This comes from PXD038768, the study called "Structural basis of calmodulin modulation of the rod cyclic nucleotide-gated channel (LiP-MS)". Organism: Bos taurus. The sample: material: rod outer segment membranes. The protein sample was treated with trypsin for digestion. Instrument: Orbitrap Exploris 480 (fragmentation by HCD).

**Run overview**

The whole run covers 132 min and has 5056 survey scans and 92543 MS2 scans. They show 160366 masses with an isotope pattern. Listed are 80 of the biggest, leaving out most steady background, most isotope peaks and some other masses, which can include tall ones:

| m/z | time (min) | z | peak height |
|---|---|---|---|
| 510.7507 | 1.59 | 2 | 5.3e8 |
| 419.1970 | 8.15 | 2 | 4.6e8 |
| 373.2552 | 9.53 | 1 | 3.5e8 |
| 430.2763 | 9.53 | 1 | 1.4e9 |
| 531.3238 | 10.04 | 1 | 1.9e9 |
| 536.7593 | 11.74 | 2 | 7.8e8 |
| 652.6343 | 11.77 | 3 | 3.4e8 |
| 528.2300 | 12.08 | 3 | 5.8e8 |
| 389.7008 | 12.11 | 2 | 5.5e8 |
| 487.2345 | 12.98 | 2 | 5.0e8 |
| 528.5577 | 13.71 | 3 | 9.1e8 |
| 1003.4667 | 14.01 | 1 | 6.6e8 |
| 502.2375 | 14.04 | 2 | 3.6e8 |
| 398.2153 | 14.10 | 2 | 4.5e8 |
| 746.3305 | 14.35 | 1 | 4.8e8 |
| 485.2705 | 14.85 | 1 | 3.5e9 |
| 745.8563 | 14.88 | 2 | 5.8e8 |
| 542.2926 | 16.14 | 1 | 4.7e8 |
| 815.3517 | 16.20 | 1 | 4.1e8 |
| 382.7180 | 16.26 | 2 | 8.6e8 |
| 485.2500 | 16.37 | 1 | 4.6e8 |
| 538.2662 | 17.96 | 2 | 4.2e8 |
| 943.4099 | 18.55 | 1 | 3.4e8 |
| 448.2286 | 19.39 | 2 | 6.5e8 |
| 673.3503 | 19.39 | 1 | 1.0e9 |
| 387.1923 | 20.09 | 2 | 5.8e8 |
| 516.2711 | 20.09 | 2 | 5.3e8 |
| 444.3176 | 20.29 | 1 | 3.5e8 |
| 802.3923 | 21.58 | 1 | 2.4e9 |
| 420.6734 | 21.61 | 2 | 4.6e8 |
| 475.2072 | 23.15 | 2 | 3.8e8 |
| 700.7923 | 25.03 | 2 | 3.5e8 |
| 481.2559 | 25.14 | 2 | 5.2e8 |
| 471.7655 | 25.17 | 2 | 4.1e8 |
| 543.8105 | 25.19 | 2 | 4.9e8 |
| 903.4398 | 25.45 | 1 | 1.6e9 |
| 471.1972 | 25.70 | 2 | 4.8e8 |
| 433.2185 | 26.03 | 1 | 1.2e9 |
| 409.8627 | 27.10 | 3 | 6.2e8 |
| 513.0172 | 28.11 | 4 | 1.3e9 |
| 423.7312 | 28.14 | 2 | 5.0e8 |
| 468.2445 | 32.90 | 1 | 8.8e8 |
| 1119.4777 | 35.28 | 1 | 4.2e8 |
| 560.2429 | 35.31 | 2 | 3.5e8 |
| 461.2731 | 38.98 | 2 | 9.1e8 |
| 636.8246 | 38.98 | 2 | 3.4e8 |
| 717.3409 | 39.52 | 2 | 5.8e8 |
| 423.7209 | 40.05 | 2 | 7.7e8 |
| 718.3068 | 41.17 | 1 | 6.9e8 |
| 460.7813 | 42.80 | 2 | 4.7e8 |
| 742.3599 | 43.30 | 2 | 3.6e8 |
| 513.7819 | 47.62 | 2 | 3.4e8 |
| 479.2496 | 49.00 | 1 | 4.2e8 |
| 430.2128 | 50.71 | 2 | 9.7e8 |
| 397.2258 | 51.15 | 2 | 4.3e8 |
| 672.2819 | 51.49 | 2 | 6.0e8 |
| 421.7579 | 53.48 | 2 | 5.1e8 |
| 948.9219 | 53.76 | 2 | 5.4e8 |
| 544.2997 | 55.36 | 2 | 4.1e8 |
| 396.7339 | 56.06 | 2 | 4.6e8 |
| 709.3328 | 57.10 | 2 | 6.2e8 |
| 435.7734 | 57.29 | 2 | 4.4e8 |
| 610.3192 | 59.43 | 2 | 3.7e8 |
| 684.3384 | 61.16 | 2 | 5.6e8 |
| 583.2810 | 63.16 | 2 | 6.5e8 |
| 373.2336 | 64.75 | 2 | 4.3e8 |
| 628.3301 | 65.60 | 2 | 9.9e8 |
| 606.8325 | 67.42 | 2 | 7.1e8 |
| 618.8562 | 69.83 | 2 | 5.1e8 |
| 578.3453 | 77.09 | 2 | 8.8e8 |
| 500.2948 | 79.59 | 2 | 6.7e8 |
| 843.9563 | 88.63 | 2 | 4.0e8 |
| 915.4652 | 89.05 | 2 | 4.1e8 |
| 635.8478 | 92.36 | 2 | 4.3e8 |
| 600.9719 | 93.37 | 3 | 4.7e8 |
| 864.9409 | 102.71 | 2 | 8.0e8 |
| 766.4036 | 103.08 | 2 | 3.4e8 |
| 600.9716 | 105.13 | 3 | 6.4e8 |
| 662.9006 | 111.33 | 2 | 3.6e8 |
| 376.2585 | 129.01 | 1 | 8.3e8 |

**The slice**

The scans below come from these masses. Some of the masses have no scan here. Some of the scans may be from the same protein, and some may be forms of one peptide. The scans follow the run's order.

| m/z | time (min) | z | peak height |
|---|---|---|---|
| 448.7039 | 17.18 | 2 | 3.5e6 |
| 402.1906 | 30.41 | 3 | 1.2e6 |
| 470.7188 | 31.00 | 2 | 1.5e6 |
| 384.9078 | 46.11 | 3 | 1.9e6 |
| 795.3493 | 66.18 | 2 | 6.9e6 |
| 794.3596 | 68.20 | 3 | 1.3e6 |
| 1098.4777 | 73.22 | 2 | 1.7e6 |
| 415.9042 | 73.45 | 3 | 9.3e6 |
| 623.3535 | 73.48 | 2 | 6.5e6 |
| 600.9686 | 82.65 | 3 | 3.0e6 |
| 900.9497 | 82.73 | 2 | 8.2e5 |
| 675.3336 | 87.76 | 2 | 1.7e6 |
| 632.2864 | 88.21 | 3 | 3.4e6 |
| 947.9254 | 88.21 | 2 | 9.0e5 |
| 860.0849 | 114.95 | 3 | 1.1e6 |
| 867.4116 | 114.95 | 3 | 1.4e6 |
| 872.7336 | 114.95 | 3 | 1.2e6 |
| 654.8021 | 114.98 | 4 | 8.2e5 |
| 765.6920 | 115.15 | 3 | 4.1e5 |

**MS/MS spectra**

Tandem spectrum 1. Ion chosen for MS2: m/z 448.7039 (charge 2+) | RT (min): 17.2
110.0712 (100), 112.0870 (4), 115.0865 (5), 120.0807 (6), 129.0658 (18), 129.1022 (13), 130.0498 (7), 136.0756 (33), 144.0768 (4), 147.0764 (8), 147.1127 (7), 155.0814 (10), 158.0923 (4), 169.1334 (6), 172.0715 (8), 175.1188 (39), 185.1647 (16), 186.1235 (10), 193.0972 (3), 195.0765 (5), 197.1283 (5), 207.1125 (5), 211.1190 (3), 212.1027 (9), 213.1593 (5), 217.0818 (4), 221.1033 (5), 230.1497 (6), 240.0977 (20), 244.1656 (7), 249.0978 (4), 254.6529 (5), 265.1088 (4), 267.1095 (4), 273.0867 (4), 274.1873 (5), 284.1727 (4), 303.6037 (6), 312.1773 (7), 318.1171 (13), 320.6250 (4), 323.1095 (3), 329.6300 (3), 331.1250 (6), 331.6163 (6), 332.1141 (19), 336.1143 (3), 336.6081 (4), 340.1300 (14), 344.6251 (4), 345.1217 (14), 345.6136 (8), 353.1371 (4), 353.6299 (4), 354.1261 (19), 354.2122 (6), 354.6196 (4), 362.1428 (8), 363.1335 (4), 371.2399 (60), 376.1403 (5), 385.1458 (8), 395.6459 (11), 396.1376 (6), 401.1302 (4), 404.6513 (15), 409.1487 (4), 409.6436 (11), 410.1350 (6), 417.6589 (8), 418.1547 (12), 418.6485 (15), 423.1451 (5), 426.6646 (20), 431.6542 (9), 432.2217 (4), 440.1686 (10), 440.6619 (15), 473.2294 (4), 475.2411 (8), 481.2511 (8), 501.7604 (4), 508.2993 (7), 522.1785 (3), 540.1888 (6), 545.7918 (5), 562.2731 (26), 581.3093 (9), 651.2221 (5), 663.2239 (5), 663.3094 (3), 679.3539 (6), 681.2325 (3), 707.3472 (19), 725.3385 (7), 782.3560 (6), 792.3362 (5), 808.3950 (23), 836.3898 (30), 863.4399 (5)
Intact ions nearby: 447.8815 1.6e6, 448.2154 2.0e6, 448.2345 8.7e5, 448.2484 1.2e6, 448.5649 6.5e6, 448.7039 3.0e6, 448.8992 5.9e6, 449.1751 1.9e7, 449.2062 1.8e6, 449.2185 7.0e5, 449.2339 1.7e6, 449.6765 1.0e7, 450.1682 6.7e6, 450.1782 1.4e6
Interpretation: NGYSYHR (0.99)
Source protein: Contactin-1 (CNTN1, Q28106)
Fragment ions: 110.07 imm. H, 112.09 imm. R-NH3, 136.08 imm. Y, 144.08 a2, 158.09 y1-NH3, 172.07 b2, 175.12 y1, 312.18 y2, 353.14 b6-NH3^2+, 475.24 y3, 562.27 y4, 725.34 y5, 782.36 y6

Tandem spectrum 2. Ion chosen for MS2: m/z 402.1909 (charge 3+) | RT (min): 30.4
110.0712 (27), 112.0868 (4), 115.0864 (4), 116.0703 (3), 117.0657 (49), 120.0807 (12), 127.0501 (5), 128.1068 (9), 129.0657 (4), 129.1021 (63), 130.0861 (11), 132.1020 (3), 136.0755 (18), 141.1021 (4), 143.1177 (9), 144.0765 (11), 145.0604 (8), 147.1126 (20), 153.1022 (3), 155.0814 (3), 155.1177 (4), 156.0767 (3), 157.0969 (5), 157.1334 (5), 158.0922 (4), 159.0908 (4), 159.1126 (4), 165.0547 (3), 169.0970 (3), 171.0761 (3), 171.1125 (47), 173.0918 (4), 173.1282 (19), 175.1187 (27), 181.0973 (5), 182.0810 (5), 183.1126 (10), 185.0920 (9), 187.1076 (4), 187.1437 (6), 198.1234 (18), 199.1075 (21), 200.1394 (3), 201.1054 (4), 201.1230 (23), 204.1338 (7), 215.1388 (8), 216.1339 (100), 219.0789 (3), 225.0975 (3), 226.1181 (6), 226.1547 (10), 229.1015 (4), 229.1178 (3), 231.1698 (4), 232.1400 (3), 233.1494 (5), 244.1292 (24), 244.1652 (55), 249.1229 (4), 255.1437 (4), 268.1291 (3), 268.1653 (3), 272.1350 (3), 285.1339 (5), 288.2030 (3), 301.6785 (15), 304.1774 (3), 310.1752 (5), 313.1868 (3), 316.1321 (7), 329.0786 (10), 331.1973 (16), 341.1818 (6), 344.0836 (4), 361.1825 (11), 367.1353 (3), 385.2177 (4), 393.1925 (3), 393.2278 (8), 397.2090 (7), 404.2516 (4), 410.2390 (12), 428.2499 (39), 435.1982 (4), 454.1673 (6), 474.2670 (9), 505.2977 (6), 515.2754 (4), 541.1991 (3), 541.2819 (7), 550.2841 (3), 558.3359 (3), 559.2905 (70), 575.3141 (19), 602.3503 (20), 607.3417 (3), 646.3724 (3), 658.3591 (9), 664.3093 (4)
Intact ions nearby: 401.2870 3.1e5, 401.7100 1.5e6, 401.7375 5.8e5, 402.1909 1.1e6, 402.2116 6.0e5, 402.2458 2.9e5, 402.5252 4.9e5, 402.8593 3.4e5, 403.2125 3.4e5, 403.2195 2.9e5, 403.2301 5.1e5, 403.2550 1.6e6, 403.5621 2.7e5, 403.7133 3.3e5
Interpretation: not identified

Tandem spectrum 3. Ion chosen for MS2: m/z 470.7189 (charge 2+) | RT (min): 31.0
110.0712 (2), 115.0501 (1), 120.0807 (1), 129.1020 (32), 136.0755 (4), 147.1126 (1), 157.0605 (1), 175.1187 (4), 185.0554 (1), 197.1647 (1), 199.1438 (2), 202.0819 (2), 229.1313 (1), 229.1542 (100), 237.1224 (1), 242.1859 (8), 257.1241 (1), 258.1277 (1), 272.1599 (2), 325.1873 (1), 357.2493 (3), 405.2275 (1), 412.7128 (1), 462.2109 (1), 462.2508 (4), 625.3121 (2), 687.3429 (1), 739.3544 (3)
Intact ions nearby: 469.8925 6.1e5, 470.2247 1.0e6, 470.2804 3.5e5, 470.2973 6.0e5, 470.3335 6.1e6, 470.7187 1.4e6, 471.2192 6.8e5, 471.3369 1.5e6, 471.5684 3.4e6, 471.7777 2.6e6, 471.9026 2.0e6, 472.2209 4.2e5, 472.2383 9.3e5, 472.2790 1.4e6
Interpretation: SNNYGMVR (0.90)
Source protein: Contactin-1 (CNTN1, Q28106)
Fragment ions: 136.08 imm. Y, 175.12 y1, 185.06 b2-NH3, 202.08 b2, 405.23 y3, 462.25 y4, 625.31 y5, 739.35 y6

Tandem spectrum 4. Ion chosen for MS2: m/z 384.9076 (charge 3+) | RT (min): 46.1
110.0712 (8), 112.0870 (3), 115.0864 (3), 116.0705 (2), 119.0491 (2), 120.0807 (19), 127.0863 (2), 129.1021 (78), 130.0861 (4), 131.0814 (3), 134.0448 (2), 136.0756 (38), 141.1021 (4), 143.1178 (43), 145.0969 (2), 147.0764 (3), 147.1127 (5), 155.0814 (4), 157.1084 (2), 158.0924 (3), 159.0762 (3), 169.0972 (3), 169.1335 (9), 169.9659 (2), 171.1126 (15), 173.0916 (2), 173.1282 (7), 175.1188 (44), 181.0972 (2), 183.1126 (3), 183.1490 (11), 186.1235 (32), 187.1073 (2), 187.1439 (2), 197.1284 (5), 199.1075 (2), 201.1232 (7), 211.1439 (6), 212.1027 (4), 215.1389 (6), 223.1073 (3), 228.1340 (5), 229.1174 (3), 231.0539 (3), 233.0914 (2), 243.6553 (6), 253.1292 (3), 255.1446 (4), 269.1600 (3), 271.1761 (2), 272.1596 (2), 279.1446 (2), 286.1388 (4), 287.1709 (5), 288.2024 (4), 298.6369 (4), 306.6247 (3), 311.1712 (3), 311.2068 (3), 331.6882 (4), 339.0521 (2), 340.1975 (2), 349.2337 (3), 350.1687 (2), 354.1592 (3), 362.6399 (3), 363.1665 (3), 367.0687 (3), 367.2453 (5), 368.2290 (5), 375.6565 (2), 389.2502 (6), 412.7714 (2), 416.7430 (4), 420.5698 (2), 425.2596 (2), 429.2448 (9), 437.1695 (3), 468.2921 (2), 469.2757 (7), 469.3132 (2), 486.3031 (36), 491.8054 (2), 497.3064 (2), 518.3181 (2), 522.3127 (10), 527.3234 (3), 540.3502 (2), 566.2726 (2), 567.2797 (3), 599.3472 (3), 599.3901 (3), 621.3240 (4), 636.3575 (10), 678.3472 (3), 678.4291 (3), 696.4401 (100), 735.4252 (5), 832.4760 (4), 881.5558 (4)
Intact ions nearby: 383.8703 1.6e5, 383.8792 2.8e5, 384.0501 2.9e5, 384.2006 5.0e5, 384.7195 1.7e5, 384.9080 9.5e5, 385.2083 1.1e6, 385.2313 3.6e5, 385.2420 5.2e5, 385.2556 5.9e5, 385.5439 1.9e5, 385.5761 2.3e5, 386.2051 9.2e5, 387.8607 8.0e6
Interpretation: VATGKPIPTIR (0.99)
Source protein: Contactin-1 (CNTN1, Q28106)
Fragment ions: 112.09 imm. R-NH3, 131.08 internal TG-CO, 143.12 a2, 145.10 internal AT-CO, 155.08 internal AT-H2O, 157.11 y1-H2O, 158.09 y1-NH3, 159.08 internal TG, 171.11 b2, 173.09 internal AT, 175.12 y1, 181.10 internal PT-H2O, 183.15 internal PI-CO, 186.12 y3-H2O^2+, 187.14 internal TI-CO, 197.13 internal TI-H2O, 199.11 internal PT, 211.14 internal PI, 215.14 internal TI, 243.66 y4^2+, 269.16 internal TGK-H2O, 271.18 y2-NH3, 272.16 b3, 287.17 internal TGK, 288.20 y2, 311.17 b4-H2O, 389.25 y3, 412.77 y7^2+, 468.29 y4-H2O, 469.28 y4-NH3, 486.30 y4, 491.81 y9^2+, 518.32 y10-H2O^2+, 527.32 y10^2+, 599.39 y5, 678.43 y6-H2O, 696.44 y6, 881.56 y8

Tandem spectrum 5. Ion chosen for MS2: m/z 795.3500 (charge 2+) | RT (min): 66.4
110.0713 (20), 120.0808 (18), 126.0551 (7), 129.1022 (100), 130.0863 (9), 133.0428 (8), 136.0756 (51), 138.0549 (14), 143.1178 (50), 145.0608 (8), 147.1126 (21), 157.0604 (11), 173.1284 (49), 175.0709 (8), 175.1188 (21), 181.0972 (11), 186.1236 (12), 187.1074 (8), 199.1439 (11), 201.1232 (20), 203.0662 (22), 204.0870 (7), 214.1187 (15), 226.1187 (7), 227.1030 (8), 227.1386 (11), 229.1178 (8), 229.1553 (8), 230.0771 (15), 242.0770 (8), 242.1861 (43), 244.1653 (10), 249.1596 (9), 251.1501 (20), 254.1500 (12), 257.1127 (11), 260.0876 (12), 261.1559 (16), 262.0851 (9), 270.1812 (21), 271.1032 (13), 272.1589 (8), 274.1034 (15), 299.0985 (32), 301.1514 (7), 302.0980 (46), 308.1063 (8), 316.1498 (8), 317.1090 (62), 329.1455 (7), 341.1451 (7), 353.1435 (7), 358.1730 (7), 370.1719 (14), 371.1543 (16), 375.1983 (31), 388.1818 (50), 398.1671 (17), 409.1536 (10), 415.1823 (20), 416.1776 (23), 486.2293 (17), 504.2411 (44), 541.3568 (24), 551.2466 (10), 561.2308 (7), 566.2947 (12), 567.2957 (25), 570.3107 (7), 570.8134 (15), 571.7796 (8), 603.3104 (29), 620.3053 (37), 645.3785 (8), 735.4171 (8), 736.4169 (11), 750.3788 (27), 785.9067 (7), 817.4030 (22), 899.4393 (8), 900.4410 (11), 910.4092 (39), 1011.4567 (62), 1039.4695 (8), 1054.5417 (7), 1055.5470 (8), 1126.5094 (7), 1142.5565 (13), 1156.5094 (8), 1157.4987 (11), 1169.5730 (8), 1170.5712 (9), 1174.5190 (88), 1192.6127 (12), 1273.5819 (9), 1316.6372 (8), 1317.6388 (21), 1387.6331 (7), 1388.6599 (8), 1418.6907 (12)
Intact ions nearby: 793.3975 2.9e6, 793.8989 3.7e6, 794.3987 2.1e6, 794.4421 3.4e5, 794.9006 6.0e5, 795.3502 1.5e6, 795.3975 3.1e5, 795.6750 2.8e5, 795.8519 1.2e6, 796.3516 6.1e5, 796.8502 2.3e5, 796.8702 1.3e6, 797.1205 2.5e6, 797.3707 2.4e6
Interpretation: SDGGVYTC(cam)FVENNK (0.99)
Source protein: Contactin-1 (CNTN1, Q28106)
Fragment ions: 120.08 imm. F, 129.10 y1-H2O, 130.09 y1-NH3, 133.04 imm. C(cam), 136.08 imm. Y, 147.11 y1, 175.07 a2, 203.07 b2, 214.12 internal GGV, 230.08 internal DGG, 242.08 b3-H2O, 260.09 b3, 261.16 y2, 299.10 b4-H2O, 317.11 b4, 329.15 internal DGGV, 358.17 y3-NH3, 375.20 y3, 388.18 a5, 398.17 b5-H2O, 409.15 internal TC(cam)F, 416.18 b5, 486.23 y4-H2O, 504.24 y4, 561.23 b6-H2O, 603.31 y5, 750.38 y6, 910.41 y7, 1011.46 y8, 1156.51 y9-H2O, 1157.50 y9-NH3, 1174.52 y9, 1273.58 y10, 1387.63 y12

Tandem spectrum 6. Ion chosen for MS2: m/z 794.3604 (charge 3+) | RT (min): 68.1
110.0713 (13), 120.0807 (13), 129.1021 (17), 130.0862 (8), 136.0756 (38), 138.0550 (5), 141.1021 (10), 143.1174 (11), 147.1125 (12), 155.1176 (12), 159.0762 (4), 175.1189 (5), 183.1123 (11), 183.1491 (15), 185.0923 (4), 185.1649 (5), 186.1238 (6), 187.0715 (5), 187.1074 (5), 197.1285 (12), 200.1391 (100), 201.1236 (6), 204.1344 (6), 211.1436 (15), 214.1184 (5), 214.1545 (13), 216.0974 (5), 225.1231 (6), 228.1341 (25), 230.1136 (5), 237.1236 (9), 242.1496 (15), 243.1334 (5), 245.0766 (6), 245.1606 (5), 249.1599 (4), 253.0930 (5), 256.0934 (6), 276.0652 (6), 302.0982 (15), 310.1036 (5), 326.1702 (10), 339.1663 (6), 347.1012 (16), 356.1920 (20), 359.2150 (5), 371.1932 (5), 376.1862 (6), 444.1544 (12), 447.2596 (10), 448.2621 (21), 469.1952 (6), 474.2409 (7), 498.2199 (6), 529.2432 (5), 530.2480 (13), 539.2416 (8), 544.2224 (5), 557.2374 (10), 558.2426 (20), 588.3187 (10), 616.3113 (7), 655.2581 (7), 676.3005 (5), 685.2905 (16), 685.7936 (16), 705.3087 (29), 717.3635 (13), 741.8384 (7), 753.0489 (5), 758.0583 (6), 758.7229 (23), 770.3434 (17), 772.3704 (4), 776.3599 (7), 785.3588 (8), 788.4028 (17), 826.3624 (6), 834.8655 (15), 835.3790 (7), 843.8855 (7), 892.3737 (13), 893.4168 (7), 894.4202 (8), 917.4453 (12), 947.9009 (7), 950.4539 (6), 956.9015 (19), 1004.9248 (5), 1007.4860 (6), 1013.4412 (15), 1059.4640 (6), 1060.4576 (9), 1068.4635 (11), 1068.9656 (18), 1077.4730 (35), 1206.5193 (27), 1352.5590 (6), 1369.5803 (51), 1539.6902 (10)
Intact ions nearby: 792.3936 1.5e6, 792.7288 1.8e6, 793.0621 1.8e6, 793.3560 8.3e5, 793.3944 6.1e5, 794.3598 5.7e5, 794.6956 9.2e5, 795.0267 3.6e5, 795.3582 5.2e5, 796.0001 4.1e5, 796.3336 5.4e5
Interpretation: NIQLEDEGIYEC(cam)EAENNRGK (0.99)
Source protein: Contactin-1 (CNTN1, Q28106)
Fragment ions: 129.10 y1-H2O, 130.09 y1-NH3, 136.08 imm. Y, 147.11 y1, 159.08 internal EG-CO, 186.12 y2-H2O, 187.07 internal EG, 187.11 y2-NH3, 200.14 a2, 204.13 y2, 214.15 internal IQ-CO, 225.12 internal LE-H2O, 228.13 b2, 242.15 internal IQ, 243.13 internal LE, 245.08 internal ED, 302.10 internal DEG, 339.17 b3-NH3, 356.19 b3, 371.19 internal QLE, 539.24 y9^2+, 588.32 y5, 685.29 y11^2+, 685.79 y11^2+ M+1, 717.36 y6, 741.84 y12^2+, 770.34 y13^2+, 788.40 y7, 826.36 y14-NH3^2+, 834.87 y14^2+, 892.37 y15^2+, 917.45 y8, 947.90 y16-H2O^2+, 956.90 y16^2+, 1004.92 y17-NH3^2+, 1013.44 y17^2+, 1059.46 y9-H2O, 1060.46 y9-NH3, 1068.46 y18-H2O^2+, 1068.97 y18-NH3^2+, 1077.47 y9, 1206.52 y10, 1352.56 y11-NH3, 1369.58 y11, 1539.69 y13

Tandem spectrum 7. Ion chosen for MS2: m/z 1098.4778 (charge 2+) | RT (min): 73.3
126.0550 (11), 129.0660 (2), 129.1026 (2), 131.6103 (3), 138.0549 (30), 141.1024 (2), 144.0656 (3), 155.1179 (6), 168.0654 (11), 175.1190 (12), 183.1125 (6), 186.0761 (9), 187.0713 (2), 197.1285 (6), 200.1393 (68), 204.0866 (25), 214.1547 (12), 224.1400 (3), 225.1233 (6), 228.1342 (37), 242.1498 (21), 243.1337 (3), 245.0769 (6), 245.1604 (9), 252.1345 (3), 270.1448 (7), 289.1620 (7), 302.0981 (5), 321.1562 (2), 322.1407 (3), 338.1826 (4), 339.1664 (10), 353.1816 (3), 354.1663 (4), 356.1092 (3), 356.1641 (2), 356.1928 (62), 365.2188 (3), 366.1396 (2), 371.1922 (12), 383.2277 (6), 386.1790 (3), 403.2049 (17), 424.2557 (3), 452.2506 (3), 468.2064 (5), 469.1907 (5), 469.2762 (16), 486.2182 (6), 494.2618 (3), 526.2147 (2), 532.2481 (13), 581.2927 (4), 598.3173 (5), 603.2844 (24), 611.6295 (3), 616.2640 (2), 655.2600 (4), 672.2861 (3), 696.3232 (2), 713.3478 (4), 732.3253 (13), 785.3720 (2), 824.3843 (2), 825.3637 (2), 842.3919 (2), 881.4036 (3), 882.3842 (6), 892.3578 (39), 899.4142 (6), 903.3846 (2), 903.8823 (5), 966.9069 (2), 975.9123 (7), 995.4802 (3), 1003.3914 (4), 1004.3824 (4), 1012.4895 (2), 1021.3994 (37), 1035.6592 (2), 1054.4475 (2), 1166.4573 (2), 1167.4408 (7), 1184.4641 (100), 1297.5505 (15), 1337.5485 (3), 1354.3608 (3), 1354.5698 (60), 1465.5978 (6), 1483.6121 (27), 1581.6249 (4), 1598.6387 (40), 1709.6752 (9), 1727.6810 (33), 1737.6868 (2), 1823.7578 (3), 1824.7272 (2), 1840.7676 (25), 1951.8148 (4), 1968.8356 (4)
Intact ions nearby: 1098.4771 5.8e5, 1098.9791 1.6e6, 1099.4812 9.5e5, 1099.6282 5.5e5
Compared with scan 6, the neutral mass is about 185.12 Da lighter. Recurring here: scan 6's b2 and b3. Moved by the same mass: that scan's y5 to 403.20 (y3 here), y6 to 532.25 (y4 here), y7 to 603.28 (y5 here), y8 to 732.33 (y6 here), y9 to 892.36 (y7 here).
Interpretation: NIQLEDEGIYEC(cam)EAENNR (0.99)
Source protein: Contactin-1 (CNTN1, Q28106)
Fragment ions: 175.12 y1, 187.07 internal EG, 200.14 a2, 214.15 internal IQ-CO, 225.12 internal LE-H2O, 228.13 b2, 242.15 internal IQ, 243.13 internal LE, 245.08 internal ED, 289.16 y2, 302.10 internal DEG, 338.18 b3-H2O, 339.17 b3-NH3, 353.18 internal QLE-H2O, 356.19 b3, 371.19 internal QLE, 386.18 y3-NH3, 403.20 y3, 452.25 b4-NH3, 469.28 b4, 486.22 internal QLED, 532.25 y4, 581.29 b5-NH3, 598.32 b5, 603.28 y5, 696.32 b6-NH3, 713.35 b6, 732.33 y6, 824.38 b7-H2O, 825.36 b7-NH3, 842.39 b7, 881.40 b8-H2O, 882.38 b8-NH3, 892.36 y7, 899.41 b8, 975.91 y16-H2O^2+, 1003.39 y8-H2O, 1004.38 y8-NH3, 1012.49 b9, 1021.40 y8, 1166.46 y9-H2O, 1167.44 y9-NH3, 1184.46 y9, 1297.55 y10, 1337.55 y11-NH3, 1354.57 y11, 1465.60 y12-H2O, 1483.61 y12, 1581.62 y13-NH3, 1598.64 y13, 1709.68 y14-H2O, 1727.68 y14, 1840.77 y15, 1951.81 y16-NH3, 1968.84 y16

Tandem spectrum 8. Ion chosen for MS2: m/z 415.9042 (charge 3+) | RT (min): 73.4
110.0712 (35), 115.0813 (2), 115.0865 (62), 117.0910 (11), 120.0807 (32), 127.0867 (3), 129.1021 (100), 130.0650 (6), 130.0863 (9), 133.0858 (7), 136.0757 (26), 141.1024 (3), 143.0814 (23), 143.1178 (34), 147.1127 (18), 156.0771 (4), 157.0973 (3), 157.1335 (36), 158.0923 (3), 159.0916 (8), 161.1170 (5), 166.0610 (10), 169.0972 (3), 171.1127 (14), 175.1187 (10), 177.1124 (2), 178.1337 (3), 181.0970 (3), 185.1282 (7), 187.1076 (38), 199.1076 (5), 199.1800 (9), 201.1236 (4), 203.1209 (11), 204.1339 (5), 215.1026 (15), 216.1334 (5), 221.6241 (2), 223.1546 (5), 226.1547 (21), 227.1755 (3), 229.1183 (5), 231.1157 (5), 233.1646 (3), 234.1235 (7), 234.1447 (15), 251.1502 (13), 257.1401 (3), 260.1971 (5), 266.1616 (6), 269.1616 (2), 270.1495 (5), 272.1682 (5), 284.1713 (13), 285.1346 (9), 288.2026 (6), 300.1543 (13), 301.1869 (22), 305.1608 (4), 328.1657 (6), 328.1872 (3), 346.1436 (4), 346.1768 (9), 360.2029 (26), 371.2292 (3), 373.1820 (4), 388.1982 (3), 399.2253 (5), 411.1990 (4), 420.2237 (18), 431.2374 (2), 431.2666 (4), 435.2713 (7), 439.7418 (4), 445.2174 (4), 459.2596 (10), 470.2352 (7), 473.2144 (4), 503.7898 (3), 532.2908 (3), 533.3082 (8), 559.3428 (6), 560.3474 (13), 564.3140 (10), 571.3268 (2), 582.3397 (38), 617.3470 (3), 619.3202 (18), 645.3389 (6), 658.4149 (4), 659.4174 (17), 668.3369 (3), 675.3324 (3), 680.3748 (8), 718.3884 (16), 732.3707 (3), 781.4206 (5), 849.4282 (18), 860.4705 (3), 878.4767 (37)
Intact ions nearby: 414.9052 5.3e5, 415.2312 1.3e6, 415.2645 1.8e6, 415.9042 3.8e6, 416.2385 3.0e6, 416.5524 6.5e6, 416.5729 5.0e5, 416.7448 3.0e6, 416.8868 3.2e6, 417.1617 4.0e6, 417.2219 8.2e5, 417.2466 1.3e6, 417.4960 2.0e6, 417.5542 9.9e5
Interpretation: AAPKPTFLWSK (0.99)
Source protein: Contactin-1 (CNTN1, Q28106)
Fragment ions: 115.09 a2, 120.08 imm. F, 129.10 y1-H2O, 130.09 y1-NH3, 143.08 b2, 147.11 y1, 159.09 imm. W, 216.13 y2-H2O, 234.14 y2, 328.17 internal PTF-H2O, 346.18 internal PTF, 420.22 y3, 439.74 y7^2+, 459.26 internal PTFL, 503.79 y8^2+, 533.31 y4, 571.33 internal PKPTF, 645.34 internal PTFLW, 680.37 y5, 732.37 internal PTFLWS, 781.42 y6, 860.47 y7-H2O, 878.48 y7

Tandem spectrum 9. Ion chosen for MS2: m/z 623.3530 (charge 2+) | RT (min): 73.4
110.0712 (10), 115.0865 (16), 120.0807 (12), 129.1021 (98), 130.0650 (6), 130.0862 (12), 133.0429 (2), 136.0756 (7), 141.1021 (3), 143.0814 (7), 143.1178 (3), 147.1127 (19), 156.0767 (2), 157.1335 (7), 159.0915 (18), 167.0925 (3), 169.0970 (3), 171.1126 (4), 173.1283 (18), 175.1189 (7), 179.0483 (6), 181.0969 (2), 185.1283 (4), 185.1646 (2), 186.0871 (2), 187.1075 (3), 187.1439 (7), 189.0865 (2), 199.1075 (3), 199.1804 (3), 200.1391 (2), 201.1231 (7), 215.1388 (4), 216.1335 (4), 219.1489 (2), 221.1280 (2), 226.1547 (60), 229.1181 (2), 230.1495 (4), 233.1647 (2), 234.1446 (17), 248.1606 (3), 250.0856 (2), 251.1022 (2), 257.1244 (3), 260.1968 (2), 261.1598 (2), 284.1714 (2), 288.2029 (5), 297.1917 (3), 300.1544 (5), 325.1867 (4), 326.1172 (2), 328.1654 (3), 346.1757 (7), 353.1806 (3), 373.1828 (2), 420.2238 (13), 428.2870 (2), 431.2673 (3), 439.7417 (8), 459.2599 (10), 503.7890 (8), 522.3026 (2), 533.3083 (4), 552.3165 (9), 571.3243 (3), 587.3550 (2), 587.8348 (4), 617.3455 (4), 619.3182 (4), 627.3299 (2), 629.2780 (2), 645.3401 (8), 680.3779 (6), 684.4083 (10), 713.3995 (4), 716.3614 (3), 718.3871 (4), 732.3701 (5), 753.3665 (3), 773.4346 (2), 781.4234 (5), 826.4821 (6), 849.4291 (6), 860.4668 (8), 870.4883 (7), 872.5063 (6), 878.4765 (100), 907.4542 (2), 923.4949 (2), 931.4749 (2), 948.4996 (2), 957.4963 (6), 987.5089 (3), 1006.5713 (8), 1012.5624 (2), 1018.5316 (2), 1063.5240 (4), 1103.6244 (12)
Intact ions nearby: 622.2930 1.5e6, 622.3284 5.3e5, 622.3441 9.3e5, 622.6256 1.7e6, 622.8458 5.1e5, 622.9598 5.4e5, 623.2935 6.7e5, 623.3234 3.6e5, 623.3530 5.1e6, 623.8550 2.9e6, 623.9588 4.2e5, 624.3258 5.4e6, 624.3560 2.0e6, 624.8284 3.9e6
The same neutral mass as scan 8, at another charge and at about the same time. Shared peaks include that scan's y2, y3, y4, y5, y6, y7, y7^2+ and y8^2+.
Interpretation: AAPKPTFLWSK (0.99)
Source protein: Contactin-1 (CNTN1, Q28106)
Fragment ions: 115.09 a2, 120.08 imm. F, 129.10 y1-H2O, 130.09 y1-NH3, 141.10 internal AP-CO, 143.08 b2, 147.11 y1, 159.09 imm. W, 169.10 internal AP, 171.11 internal PT-CO, 181.10 internal PT-H2O, 199.11 internal PT, 216.13 y2-H2O, 226.15 internal PK, 233.16 internal FL-CO, 234.14 y2, 261.16 internal FL, 297.19 internal APK, 328.17 internal PTF-H2O, 346.18 internal PTF, 420.22 y3, 439.74 y7^2+, 459.26 internal PTFL, 503.79 y8^2+, 533.31 y4, 552.32 y9^2+, 571.32 internal PKPTF, 587.83 y10^2+, 645.34 internal PTFLW, 680.38 y5, 684.41 internal PKPTFL, 713.40 b7, 732.37 internal PTFLWS, 781.42 y6, 826.48 b8, 860.47 y7-H2O, 878.48 y7, 1006.57 y8, 1012.56 b9, 1103.62 y9
Probable second peptide in the scan: ALDVMVSTFHK (2+), giving 185.13 b2, 284.17 y2, 300.15 b3, 619.32 y5, 716.36 b7, 718.39 y6, 849.43 y7, 948.50 y8, 1063.52 y9

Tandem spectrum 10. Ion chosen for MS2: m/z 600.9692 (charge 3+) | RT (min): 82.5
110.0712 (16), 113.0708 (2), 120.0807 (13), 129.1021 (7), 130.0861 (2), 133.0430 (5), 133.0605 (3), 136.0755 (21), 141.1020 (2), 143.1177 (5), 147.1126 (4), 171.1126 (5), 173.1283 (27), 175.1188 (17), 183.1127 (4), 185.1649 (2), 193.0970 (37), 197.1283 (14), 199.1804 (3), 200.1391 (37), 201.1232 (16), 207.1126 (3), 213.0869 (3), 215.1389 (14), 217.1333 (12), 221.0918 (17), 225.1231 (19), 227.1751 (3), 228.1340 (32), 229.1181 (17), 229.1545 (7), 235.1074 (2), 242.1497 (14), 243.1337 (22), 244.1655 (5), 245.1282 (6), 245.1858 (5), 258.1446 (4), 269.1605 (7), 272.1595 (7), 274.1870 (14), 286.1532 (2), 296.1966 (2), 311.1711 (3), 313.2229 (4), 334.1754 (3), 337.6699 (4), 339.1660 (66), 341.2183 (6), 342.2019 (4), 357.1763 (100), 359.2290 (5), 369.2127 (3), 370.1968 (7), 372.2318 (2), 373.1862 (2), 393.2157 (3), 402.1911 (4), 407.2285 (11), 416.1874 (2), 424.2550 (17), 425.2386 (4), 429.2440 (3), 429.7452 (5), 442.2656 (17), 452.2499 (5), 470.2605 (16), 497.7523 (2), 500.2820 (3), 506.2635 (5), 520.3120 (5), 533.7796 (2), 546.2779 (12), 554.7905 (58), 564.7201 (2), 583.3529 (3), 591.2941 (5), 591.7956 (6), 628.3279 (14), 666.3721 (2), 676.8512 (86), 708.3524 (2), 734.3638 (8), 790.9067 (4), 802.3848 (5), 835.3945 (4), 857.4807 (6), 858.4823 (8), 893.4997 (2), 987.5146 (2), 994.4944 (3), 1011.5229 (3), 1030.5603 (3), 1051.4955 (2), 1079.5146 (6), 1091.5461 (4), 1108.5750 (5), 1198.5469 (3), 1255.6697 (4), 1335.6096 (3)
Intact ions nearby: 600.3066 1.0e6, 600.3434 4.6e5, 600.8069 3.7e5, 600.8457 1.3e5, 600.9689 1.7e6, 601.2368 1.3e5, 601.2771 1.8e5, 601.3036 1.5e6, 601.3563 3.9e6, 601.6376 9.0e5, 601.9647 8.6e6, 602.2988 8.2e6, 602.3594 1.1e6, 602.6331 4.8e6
Interpretation: GYLDPFPPEERPEVR (0.99)
Source protein: Contactin-1 (CNTN1, Q28106)
Fragment ions: 120.08 imm. F, 136.08 imm. Y, 175.12 y1, 193.10 a2, 221.09 b2, 274.19 y2, 334.18 b3, 393.22 y6^2+, 497.75 y8-NH3^2+, 500.28 y4, 506.26 y8^2+, 546.28 y9-NH3^2+, 554.79 y9^2+, 628.33 y10^2+, 676.85 y11^2+, 734.36 y12^2+, 790.91 y13^2+, 994.49 y8-NH3, 1011.52 y8, 1091.55 y9-NH3, 1108.58 y9

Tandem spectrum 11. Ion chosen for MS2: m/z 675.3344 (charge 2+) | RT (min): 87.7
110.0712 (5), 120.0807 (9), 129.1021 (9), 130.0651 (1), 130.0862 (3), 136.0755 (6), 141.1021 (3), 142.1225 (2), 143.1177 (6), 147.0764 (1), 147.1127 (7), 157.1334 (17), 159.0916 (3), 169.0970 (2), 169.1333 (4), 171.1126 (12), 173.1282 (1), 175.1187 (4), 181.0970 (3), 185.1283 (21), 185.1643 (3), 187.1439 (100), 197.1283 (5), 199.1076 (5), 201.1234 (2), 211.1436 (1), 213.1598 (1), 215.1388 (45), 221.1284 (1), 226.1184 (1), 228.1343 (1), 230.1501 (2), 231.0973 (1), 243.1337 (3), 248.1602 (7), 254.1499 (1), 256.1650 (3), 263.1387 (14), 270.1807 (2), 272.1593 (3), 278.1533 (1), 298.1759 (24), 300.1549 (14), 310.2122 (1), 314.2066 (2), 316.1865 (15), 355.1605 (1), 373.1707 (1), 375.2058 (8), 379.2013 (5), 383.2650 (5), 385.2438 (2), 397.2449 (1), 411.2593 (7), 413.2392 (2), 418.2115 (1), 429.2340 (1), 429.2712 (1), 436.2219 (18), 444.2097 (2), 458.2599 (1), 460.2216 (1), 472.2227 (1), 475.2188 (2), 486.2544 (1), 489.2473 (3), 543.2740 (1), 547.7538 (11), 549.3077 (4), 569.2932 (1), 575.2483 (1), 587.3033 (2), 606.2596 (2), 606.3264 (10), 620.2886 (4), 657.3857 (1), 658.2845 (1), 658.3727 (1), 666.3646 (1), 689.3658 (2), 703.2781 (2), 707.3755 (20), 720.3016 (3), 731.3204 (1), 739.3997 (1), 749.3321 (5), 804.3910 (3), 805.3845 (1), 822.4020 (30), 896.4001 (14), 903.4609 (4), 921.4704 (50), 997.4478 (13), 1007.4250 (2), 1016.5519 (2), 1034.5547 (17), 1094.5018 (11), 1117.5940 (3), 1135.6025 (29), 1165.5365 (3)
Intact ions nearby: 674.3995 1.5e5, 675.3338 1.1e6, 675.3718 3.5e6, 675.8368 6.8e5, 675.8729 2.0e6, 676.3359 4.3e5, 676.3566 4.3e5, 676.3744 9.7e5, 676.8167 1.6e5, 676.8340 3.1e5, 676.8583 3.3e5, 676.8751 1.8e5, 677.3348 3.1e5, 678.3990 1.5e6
Interpretation: ALAPTFEMNPMK (0.99)
Source protein: Contactin-1 (CNTN1, Q28106)
Fragment ions: 120.08 imm. F, 129.10 y1-H2O, 130.09 y1-NH3, 147.11 y1, 157.13 a2, 185.13 b2, 256.17 b3, 278.15 y2, 375.21 y3, 472.22 y4-NH3, 489.25 y4, 547.75 y9^2+, 620.29 y5, 731.32 y6-H2O, 749.33 y6, 896.40 y7, 997.45 y8, 1094.50 y9, 1165.54 y10

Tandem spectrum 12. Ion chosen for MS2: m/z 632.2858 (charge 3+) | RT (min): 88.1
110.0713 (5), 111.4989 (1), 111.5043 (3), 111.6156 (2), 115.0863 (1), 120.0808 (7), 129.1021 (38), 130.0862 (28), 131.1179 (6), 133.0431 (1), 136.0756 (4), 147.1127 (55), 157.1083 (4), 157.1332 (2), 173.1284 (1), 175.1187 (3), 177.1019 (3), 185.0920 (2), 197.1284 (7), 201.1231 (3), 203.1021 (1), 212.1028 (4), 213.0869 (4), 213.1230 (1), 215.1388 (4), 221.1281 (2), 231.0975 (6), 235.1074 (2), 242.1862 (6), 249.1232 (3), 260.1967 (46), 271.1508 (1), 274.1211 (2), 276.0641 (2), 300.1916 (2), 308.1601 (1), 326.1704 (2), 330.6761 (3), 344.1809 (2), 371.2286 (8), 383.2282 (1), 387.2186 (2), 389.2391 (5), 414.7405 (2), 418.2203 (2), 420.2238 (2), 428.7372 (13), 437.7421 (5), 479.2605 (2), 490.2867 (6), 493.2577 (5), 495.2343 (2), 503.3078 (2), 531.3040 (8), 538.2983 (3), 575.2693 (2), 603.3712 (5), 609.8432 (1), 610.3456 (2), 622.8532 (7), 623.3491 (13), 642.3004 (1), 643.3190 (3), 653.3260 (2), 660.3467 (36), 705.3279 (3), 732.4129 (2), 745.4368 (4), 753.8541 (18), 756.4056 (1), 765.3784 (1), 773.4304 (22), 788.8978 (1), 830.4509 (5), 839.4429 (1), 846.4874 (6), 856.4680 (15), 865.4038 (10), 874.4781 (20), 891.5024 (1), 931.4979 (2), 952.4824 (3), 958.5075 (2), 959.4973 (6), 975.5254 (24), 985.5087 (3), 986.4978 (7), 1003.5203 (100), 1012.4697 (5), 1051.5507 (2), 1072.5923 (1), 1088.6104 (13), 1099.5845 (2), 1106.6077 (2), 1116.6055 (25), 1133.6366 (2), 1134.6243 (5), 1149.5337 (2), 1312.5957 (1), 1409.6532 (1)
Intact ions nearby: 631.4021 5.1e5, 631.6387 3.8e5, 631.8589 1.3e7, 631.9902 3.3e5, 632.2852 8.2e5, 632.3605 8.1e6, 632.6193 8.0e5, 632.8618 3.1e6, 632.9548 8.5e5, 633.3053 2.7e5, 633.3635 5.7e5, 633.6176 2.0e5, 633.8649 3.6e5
Interpretation: LC(cam)DPPYHFPDDLSYR (0.90)
Source protein: Contactin-1 (CNTN1, Q28106)
Fragment ions: 110.07 imm. H, 120.08 imm. F, 133.04 imm. C(cam), 136.08 imm. Y, 157.11 y1-H2O, 175.12 y1, 274.12 b2, 538.30 y4, 575.27 y9^2+, 653.33 y5, 705.33 y11^2+, 753.85 y12^2+, 865.40 y7, 1012.47 y8, 1149.53 y9, 1312.60 y10, 1409.65 y11

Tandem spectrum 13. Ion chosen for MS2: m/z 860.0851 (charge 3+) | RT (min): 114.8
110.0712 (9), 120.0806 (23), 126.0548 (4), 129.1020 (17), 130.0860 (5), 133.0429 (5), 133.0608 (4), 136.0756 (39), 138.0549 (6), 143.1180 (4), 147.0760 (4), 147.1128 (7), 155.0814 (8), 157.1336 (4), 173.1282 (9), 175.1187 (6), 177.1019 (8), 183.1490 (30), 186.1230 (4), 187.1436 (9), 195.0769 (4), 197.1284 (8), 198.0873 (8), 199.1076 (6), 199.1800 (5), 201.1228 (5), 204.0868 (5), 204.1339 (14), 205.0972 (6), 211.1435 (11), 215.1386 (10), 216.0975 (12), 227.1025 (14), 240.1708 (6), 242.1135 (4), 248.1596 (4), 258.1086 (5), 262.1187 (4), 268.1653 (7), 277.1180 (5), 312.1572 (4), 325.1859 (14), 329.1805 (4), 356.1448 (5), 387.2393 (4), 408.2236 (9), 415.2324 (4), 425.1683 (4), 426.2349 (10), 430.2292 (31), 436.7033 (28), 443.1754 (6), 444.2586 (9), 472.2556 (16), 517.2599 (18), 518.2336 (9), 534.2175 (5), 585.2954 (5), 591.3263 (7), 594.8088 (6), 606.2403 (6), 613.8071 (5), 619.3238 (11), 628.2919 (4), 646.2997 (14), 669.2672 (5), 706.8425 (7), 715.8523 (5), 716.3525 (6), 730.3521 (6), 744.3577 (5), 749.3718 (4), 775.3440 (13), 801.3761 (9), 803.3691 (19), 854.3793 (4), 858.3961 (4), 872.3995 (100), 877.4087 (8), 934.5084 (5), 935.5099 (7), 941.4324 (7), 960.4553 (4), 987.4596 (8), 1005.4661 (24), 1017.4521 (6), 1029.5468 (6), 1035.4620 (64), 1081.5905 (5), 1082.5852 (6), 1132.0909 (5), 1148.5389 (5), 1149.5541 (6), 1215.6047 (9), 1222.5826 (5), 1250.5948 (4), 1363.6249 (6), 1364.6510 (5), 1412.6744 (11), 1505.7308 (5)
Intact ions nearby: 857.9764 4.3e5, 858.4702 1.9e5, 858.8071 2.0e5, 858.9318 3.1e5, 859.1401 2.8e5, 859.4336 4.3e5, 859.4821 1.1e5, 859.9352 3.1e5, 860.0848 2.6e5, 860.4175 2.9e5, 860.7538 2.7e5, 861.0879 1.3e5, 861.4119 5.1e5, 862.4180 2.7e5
Interpretation: GFGPIFEEQPINTIYPEESPEGK (0.99)
Source protein: Contactin-1 (CNTN1, Q28106)
Fragment ions: 120.08 imm. F, 129.10 y1-H2O, 130.09 y1-NH3, 136.08 imm. Y, 147.11 y1, 155.08 internal GP, 177.10 a2, 183.15 internal PI-CO, 186.12 y2-H2O, 187.14 internal TI-CO, 197.13 internal TI-H2O, 198.09 internal NT-H2O, 199.11 internal PE-CO, 204.13 y2, 205.10 b2, 211.14 internal PI, 215.14 internal TI, 216.10 internal NT, 227.10 internal PE, 258.11 internal EQ, 262.12 b3, 268.17 internal GPI, 277.12 internal FE, 325.19 internal PIN, 329.18 internal INT, 356.14 internal PEE, 415.23 internal FGPI, 426.23 internal PINT, 430.23 y4, 436.70 y8^2+, 443.18 internal PEES, 444.26 a5, 472.26 b5, 517.26 y5, 518.23 y9^2+, 534.22 internal FEEQ, 591.33 a6, 619.32 b6, 628.29 y6-H2O, 646.30 y6, 669.27 internal PEESPE, 730.35 b7-H2O, 744.36 internal PIFEEQ, 775.34 y7, 872.40 y8, 877.41 b8, 987.46 b9-H2O, 1005.47 b9, 1017.45 y9-H2O, 1035.46 y9, 1148.54 y10, 1215.60 b11, 1363.62 y12, 1412.67 b13-H2O

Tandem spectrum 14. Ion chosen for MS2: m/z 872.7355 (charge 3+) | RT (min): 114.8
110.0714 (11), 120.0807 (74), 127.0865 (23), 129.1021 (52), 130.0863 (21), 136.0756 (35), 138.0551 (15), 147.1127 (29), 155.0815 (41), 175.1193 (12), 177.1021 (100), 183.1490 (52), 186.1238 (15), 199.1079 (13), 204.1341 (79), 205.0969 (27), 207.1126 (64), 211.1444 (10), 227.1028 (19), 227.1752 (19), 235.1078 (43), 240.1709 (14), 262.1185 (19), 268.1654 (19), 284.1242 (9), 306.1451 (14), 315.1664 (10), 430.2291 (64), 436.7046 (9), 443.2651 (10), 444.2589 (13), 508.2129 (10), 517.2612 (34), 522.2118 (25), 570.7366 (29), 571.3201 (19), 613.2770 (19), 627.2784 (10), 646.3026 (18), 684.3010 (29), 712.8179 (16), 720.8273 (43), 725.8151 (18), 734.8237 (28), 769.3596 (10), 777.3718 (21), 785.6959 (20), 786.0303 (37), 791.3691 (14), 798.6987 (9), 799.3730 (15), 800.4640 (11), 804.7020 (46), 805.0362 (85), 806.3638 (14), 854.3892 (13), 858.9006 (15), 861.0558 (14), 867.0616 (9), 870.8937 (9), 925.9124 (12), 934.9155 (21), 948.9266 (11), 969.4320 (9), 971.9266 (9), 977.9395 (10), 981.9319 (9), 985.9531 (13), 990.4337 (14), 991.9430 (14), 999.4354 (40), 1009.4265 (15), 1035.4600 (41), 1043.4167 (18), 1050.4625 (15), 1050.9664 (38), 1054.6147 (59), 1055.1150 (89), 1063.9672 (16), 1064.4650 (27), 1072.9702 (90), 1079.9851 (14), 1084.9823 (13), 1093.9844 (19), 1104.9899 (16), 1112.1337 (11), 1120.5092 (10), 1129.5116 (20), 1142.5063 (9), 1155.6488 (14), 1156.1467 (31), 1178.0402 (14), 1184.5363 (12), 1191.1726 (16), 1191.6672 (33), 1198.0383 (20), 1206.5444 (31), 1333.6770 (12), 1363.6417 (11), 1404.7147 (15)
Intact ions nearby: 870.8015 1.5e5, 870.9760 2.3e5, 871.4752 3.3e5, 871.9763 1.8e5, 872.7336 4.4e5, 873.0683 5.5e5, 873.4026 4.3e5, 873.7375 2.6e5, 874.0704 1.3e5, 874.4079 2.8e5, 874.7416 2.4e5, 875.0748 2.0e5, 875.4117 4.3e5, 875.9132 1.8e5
Relative to scan 13, this peptide measures about 37.95 Da heavier. Shared peaks include that scan's y1, y2, y4, y5, y6, y8^2+, y9 and y12. Moved by the same mass: that scan's b9 to 1043.42.
Interpretation: GFGPIFEEQPINTIYPEESPEGK with a potassium ion in place of a proton (+37.956 Da) (unlocalised) (0.90)
Source protein: Contactin-1 (CNTN1, Q28106)
Fragment ions: 120.08 imm. F, 129.10 y1-H2O, 130.09 y1-NH3, 136.08 imm. Y, 147.11 y1, 177.10 a2, 186.12 y2-H2O, 204.13 y2, 205.10 b2, 262.12 b3, 268.17 internal GPI, 284.12 internal PEG, 315.17 y3-H2O, 430.23 y4, 436.70 y8^2+, 517.26 y5, 646.30 y6, 785.70 y20^3+, 786.03 y20^3+ M+1, 804.70 y21^3+, 805.04 y21^3+ M+1, 854.39 y8-H2O, 867.06 parent-NH3^3+, 925.91 y16-H2O^2+, 934.92 y16^2+, 990.43 y17-H2O^2+, 999.44 y17^2+, 1035.46 y9, 1043.42 b9, 1063.97 y18-H2O^2+, 1064.47 y18-NH3^2+, 1072.97 y18^2+, 1120.51 y19-H2O^2+, 1129.51 y19^2+, 1178.04 y20^2+, 1198.04 y21-NH3^2+, 1206.54 y21^2+, 1363.64 y12

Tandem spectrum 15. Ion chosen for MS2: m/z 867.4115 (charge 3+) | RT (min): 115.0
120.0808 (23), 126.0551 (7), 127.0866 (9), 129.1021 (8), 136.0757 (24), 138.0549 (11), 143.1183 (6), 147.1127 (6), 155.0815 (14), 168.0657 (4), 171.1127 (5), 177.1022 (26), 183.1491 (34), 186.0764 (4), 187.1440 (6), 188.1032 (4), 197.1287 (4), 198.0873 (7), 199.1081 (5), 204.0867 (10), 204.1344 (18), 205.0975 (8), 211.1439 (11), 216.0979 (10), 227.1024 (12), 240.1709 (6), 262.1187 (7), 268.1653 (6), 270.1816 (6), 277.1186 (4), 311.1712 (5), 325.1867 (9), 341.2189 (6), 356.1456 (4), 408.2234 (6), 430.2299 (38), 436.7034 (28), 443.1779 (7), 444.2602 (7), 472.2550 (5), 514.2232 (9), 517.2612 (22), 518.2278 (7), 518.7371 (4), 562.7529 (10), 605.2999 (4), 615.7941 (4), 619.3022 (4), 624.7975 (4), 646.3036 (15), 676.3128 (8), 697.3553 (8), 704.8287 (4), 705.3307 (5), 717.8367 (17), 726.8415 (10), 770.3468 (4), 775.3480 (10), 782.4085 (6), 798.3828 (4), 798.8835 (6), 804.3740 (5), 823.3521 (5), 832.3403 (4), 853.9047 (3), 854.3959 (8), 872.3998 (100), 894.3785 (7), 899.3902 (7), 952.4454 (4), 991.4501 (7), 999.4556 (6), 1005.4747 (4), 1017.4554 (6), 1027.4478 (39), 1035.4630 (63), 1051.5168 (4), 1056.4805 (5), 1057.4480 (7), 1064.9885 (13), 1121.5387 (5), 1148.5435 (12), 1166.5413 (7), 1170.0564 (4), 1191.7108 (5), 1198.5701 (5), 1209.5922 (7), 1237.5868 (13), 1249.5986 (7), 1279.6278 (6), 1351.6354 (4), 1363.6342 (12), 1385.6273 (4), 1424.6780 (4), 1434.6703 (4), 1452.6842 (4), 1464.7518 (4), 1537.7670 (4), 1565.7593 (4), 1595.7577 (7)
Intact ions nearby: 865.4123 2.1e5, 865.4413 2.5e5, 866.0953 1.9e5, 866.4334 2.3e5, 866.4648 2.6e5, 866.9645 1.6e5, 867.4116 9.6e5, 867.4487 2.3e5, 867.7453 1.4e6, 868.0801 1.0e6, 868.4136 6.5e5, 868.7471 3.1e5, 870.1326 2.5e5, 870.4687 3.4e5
Compared with scan 13, the neutral mass is about 21.98 Da heavier. Shared peaks include scan 13's y5, y6, y7, y8, y8^2+, y9, y10 and y12. Shifted by that mass: scan 13's b8 to 899.39, b9 to 1027.45, b11 to 1237.59.
Interpretation: GFGPIFEEQPINTIYPEESPEGK with a sodium ion in place of a proton (+21.982 Da); the site is not settled (0.90)
Source protein: Contactin-1 (CNTN1, Q28106)
Fragment ions: 120.08 imm. F, 127.09 internal GP-CO, 129.10 y1-H2O, 136.08 imm. Y, 147.11 y1, 155.08 internal GP, 177.10 a2, 183.15 internal PI-CO, 188.10 internal NT-CO, 198.09 internal NT-H2O, 199.11 internal PE-CO, 204.13 y2, 205.10 b2, 211.14 internal PI, 216.10 internal NT, 227.10 internal PE, 262.12 b3, 268.17 internal GPI, 325.19 internal PIN, 356.15 internal PEE, 430.23 y4, 436.70 y8^2+, 443.18 internal PEES, 444.26 a5, 472.26 b5, 517.26 y5, 646.30 y6, 770.35 b7, 775.35 y7, 854.40 y8-H2O, 872.40 y8, 899.39 b8, 991.45 y17^2+, 999.46 a9, 1017.46 y9-H2O, 1027.45 b9, 1035.46 y9, 1056.48 y18-NH3^2+, 1064.99 y18^2+, 1121.54 y19^2+, 1148.54 y10, 1170.06 y20^2+, 1198.57 y21^2+, 1209.59 a11, 1237.59 b11, 1249.60 y11, 1351.64 b12, 1363.63 y12, 1424.68 a13, 1434.67 b13-H2O, 1452.68 b13, 1537.77 a14, 1565.76 b14

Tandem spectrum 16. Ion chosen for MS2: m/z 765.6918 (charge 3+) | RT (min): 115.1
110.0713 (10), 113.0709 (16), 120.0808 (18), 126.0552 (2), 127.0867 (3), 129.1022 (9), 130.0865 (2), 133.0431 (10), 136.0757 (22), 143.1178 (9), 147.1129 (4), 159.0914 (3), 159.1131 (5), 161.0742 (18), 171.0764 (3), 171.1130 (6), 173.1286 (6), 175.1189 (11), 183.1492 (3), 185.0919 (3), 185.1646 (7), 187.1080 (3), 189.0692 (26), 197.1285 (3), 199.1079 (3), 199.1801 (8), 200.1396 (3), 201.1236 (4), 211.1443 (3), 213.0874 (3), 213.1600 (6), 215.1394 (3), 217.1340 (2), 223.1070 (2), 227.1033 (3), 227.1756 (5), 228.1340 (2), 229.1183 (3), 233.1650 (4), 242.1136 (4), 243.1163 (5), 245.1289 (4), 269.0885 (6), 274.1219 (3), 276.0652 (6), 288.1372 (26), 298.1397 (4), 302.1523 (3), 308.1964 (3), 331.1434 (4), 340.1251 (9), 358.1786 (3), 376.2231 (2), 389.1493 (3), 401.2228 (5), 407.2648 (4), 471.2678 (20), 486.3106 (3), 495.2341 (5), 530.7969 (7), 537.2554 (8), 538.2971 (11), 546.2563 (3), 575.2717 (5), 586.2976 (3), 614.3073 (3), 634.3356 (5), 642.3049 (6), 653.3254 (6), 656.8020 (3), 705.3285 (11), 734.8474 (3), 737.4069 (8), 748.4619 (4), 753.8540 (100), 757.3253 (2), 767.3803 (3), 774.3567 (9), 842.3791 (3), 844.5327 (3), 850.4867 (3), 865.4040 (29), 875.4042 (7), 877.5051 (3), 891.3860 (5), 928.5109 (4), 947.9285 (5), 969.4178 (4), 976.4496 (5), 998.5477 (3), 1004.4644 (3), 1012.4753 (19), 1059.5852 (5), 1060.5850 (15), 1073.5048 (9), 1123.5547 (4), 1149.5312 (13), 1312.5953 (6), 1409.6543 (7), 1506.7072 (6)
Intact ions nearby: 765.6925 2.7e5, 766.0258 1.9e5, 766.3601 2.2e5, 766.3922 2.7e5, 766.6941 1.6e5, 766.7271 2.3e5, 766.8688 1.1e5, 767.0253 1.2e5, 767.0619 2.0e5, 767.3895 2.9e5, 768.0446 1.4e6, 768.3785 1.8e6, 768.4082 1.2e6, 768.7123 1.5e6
Against scan 12, this peptide measures about 400.22 Da heavier. Recurring here: that scan's y7, y8, y9, y9^2+, y10, y11, y11^2+ and y12^2+.
Interpretation: GMVLLC(cam)DPPYHFPDDLSYR (0.99)
Source protein: Contactin-1 (CNTN1, Q28106)
Fragment ions: 110.07 imm. H, 120.08 imm. F, 133.04 imm. C(cam), 136.08 imm. Y, 161.07 a2, 173.13 internal LS-CO, 175.12 y1, 185.09 internal DP-CO, 185.16 internal VL-CO, 189.07 b2, 199.18 internal LL-CO, 201.12 internal LS, 213.09 internal DP, 213.16 internal VL, 217.13 internal FP-CO, 227.18 internal LL, 229.12 internal DL, 245.13 internal FP, 274.12 internal LC(cam), 276.07 internal C(cam)D, 288.14 b3, 358.18 internal PPY, 389.15 internal LC(cam)D, 401.22 b4, 495.23 internal PPYH, 538.30 y4, 575.27 y9^2+, 642.30 b11^2+, 653.33 y5, 656.80 y10^2+, 705.33 y11^2+, 753.85 y12^2+, 757.33 internal PYHFPD, 865.40 y7, 891.39 y14^2+, 947.93 y15^2+, 1004.46 y16^2+, 1012.48 y8, 1149.53 y9, 1312.60 y10, 1409.65 y11, 1506.71 y12

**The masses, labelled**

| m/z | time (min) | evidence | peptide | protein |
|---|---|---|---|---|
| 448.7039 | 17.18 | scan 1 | NGYSYHR | CNTN1 |
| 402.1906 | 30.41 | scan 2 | unassigned | - |
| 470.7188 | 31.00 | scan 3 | SNNYGMVR | CNTN1 |
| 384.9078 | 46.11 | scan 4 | VATGKPIPTIR | CNTN1 |
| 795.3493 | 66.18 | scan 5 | SDGGVYTC(cam)FVENNK | CNTN1 |
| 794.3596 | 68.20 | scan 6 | NIQLEDEGIYEC(cam)EAENNRGK | CNTN1 |
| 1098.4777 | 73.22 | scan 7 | NIQLEDEGIYEC(cam)EAENNR | CNTN1 |
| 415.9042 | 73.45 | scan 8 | AAPKPTFLWSK | CNTN1 |
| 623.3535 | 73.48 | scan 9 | AAPKPTFLWSK | CNTN1 |
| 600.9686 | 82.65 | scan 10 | GYLDPFPPEERPEVR | CNTN1 |
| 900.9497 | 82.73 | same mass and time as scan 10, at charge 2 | GYLDPFPPEERPEVR | CNTN1 |
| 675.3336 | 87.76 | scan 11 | ALAPTFEMNPMK | CNTN1 |
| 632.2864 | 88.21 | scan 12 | LC(cam)DPPYHFPDDLSYR | CNTN1 |
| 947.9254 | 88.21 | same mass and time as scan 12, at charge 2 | LC(cam)DPPYHFPDDLSYR | CNTN1 |
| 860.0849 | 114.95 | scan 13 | GFGPIFEEQPINTIYPEESPEGK | CNTN1 |
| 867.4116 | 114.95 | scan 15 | GFGPIFEEQPINTIYPEESPEGK, carrying a sodium ion in place of a proton (+21.982 Da) at an undetermined site | CNTN1 |
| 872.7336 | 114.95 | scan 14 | GFGPIFEEQPINTIYPEESPEGK with a potassium ion in place of a proton (+37.956 Da); the site is not settled | CNTN1 |
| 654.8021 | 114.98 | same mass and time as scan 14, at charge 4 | GFGPIFEEQPINTIYPEESPEGK plus a potassium ion in place of a proton (+37.956 Da), site not determined | CNTN1 |
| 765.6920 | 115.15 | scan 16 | GMVLLC(cam)DPPYHFPDDLSYR | CNTN1 |

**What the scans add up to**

- Scans 1, 3, 4, 5, 6, 7, 8, 9, 10, 11, 12, 13, 14, 15 and 16: 12 peptides of Contactin-1 (CNTN1, Q28106). These scans cover residues 38-60, 117-124, 133-147, 153-171, 299-318, 353-363, 367-373, 410-421, 440-450 and 477-490 of its 1018 residues.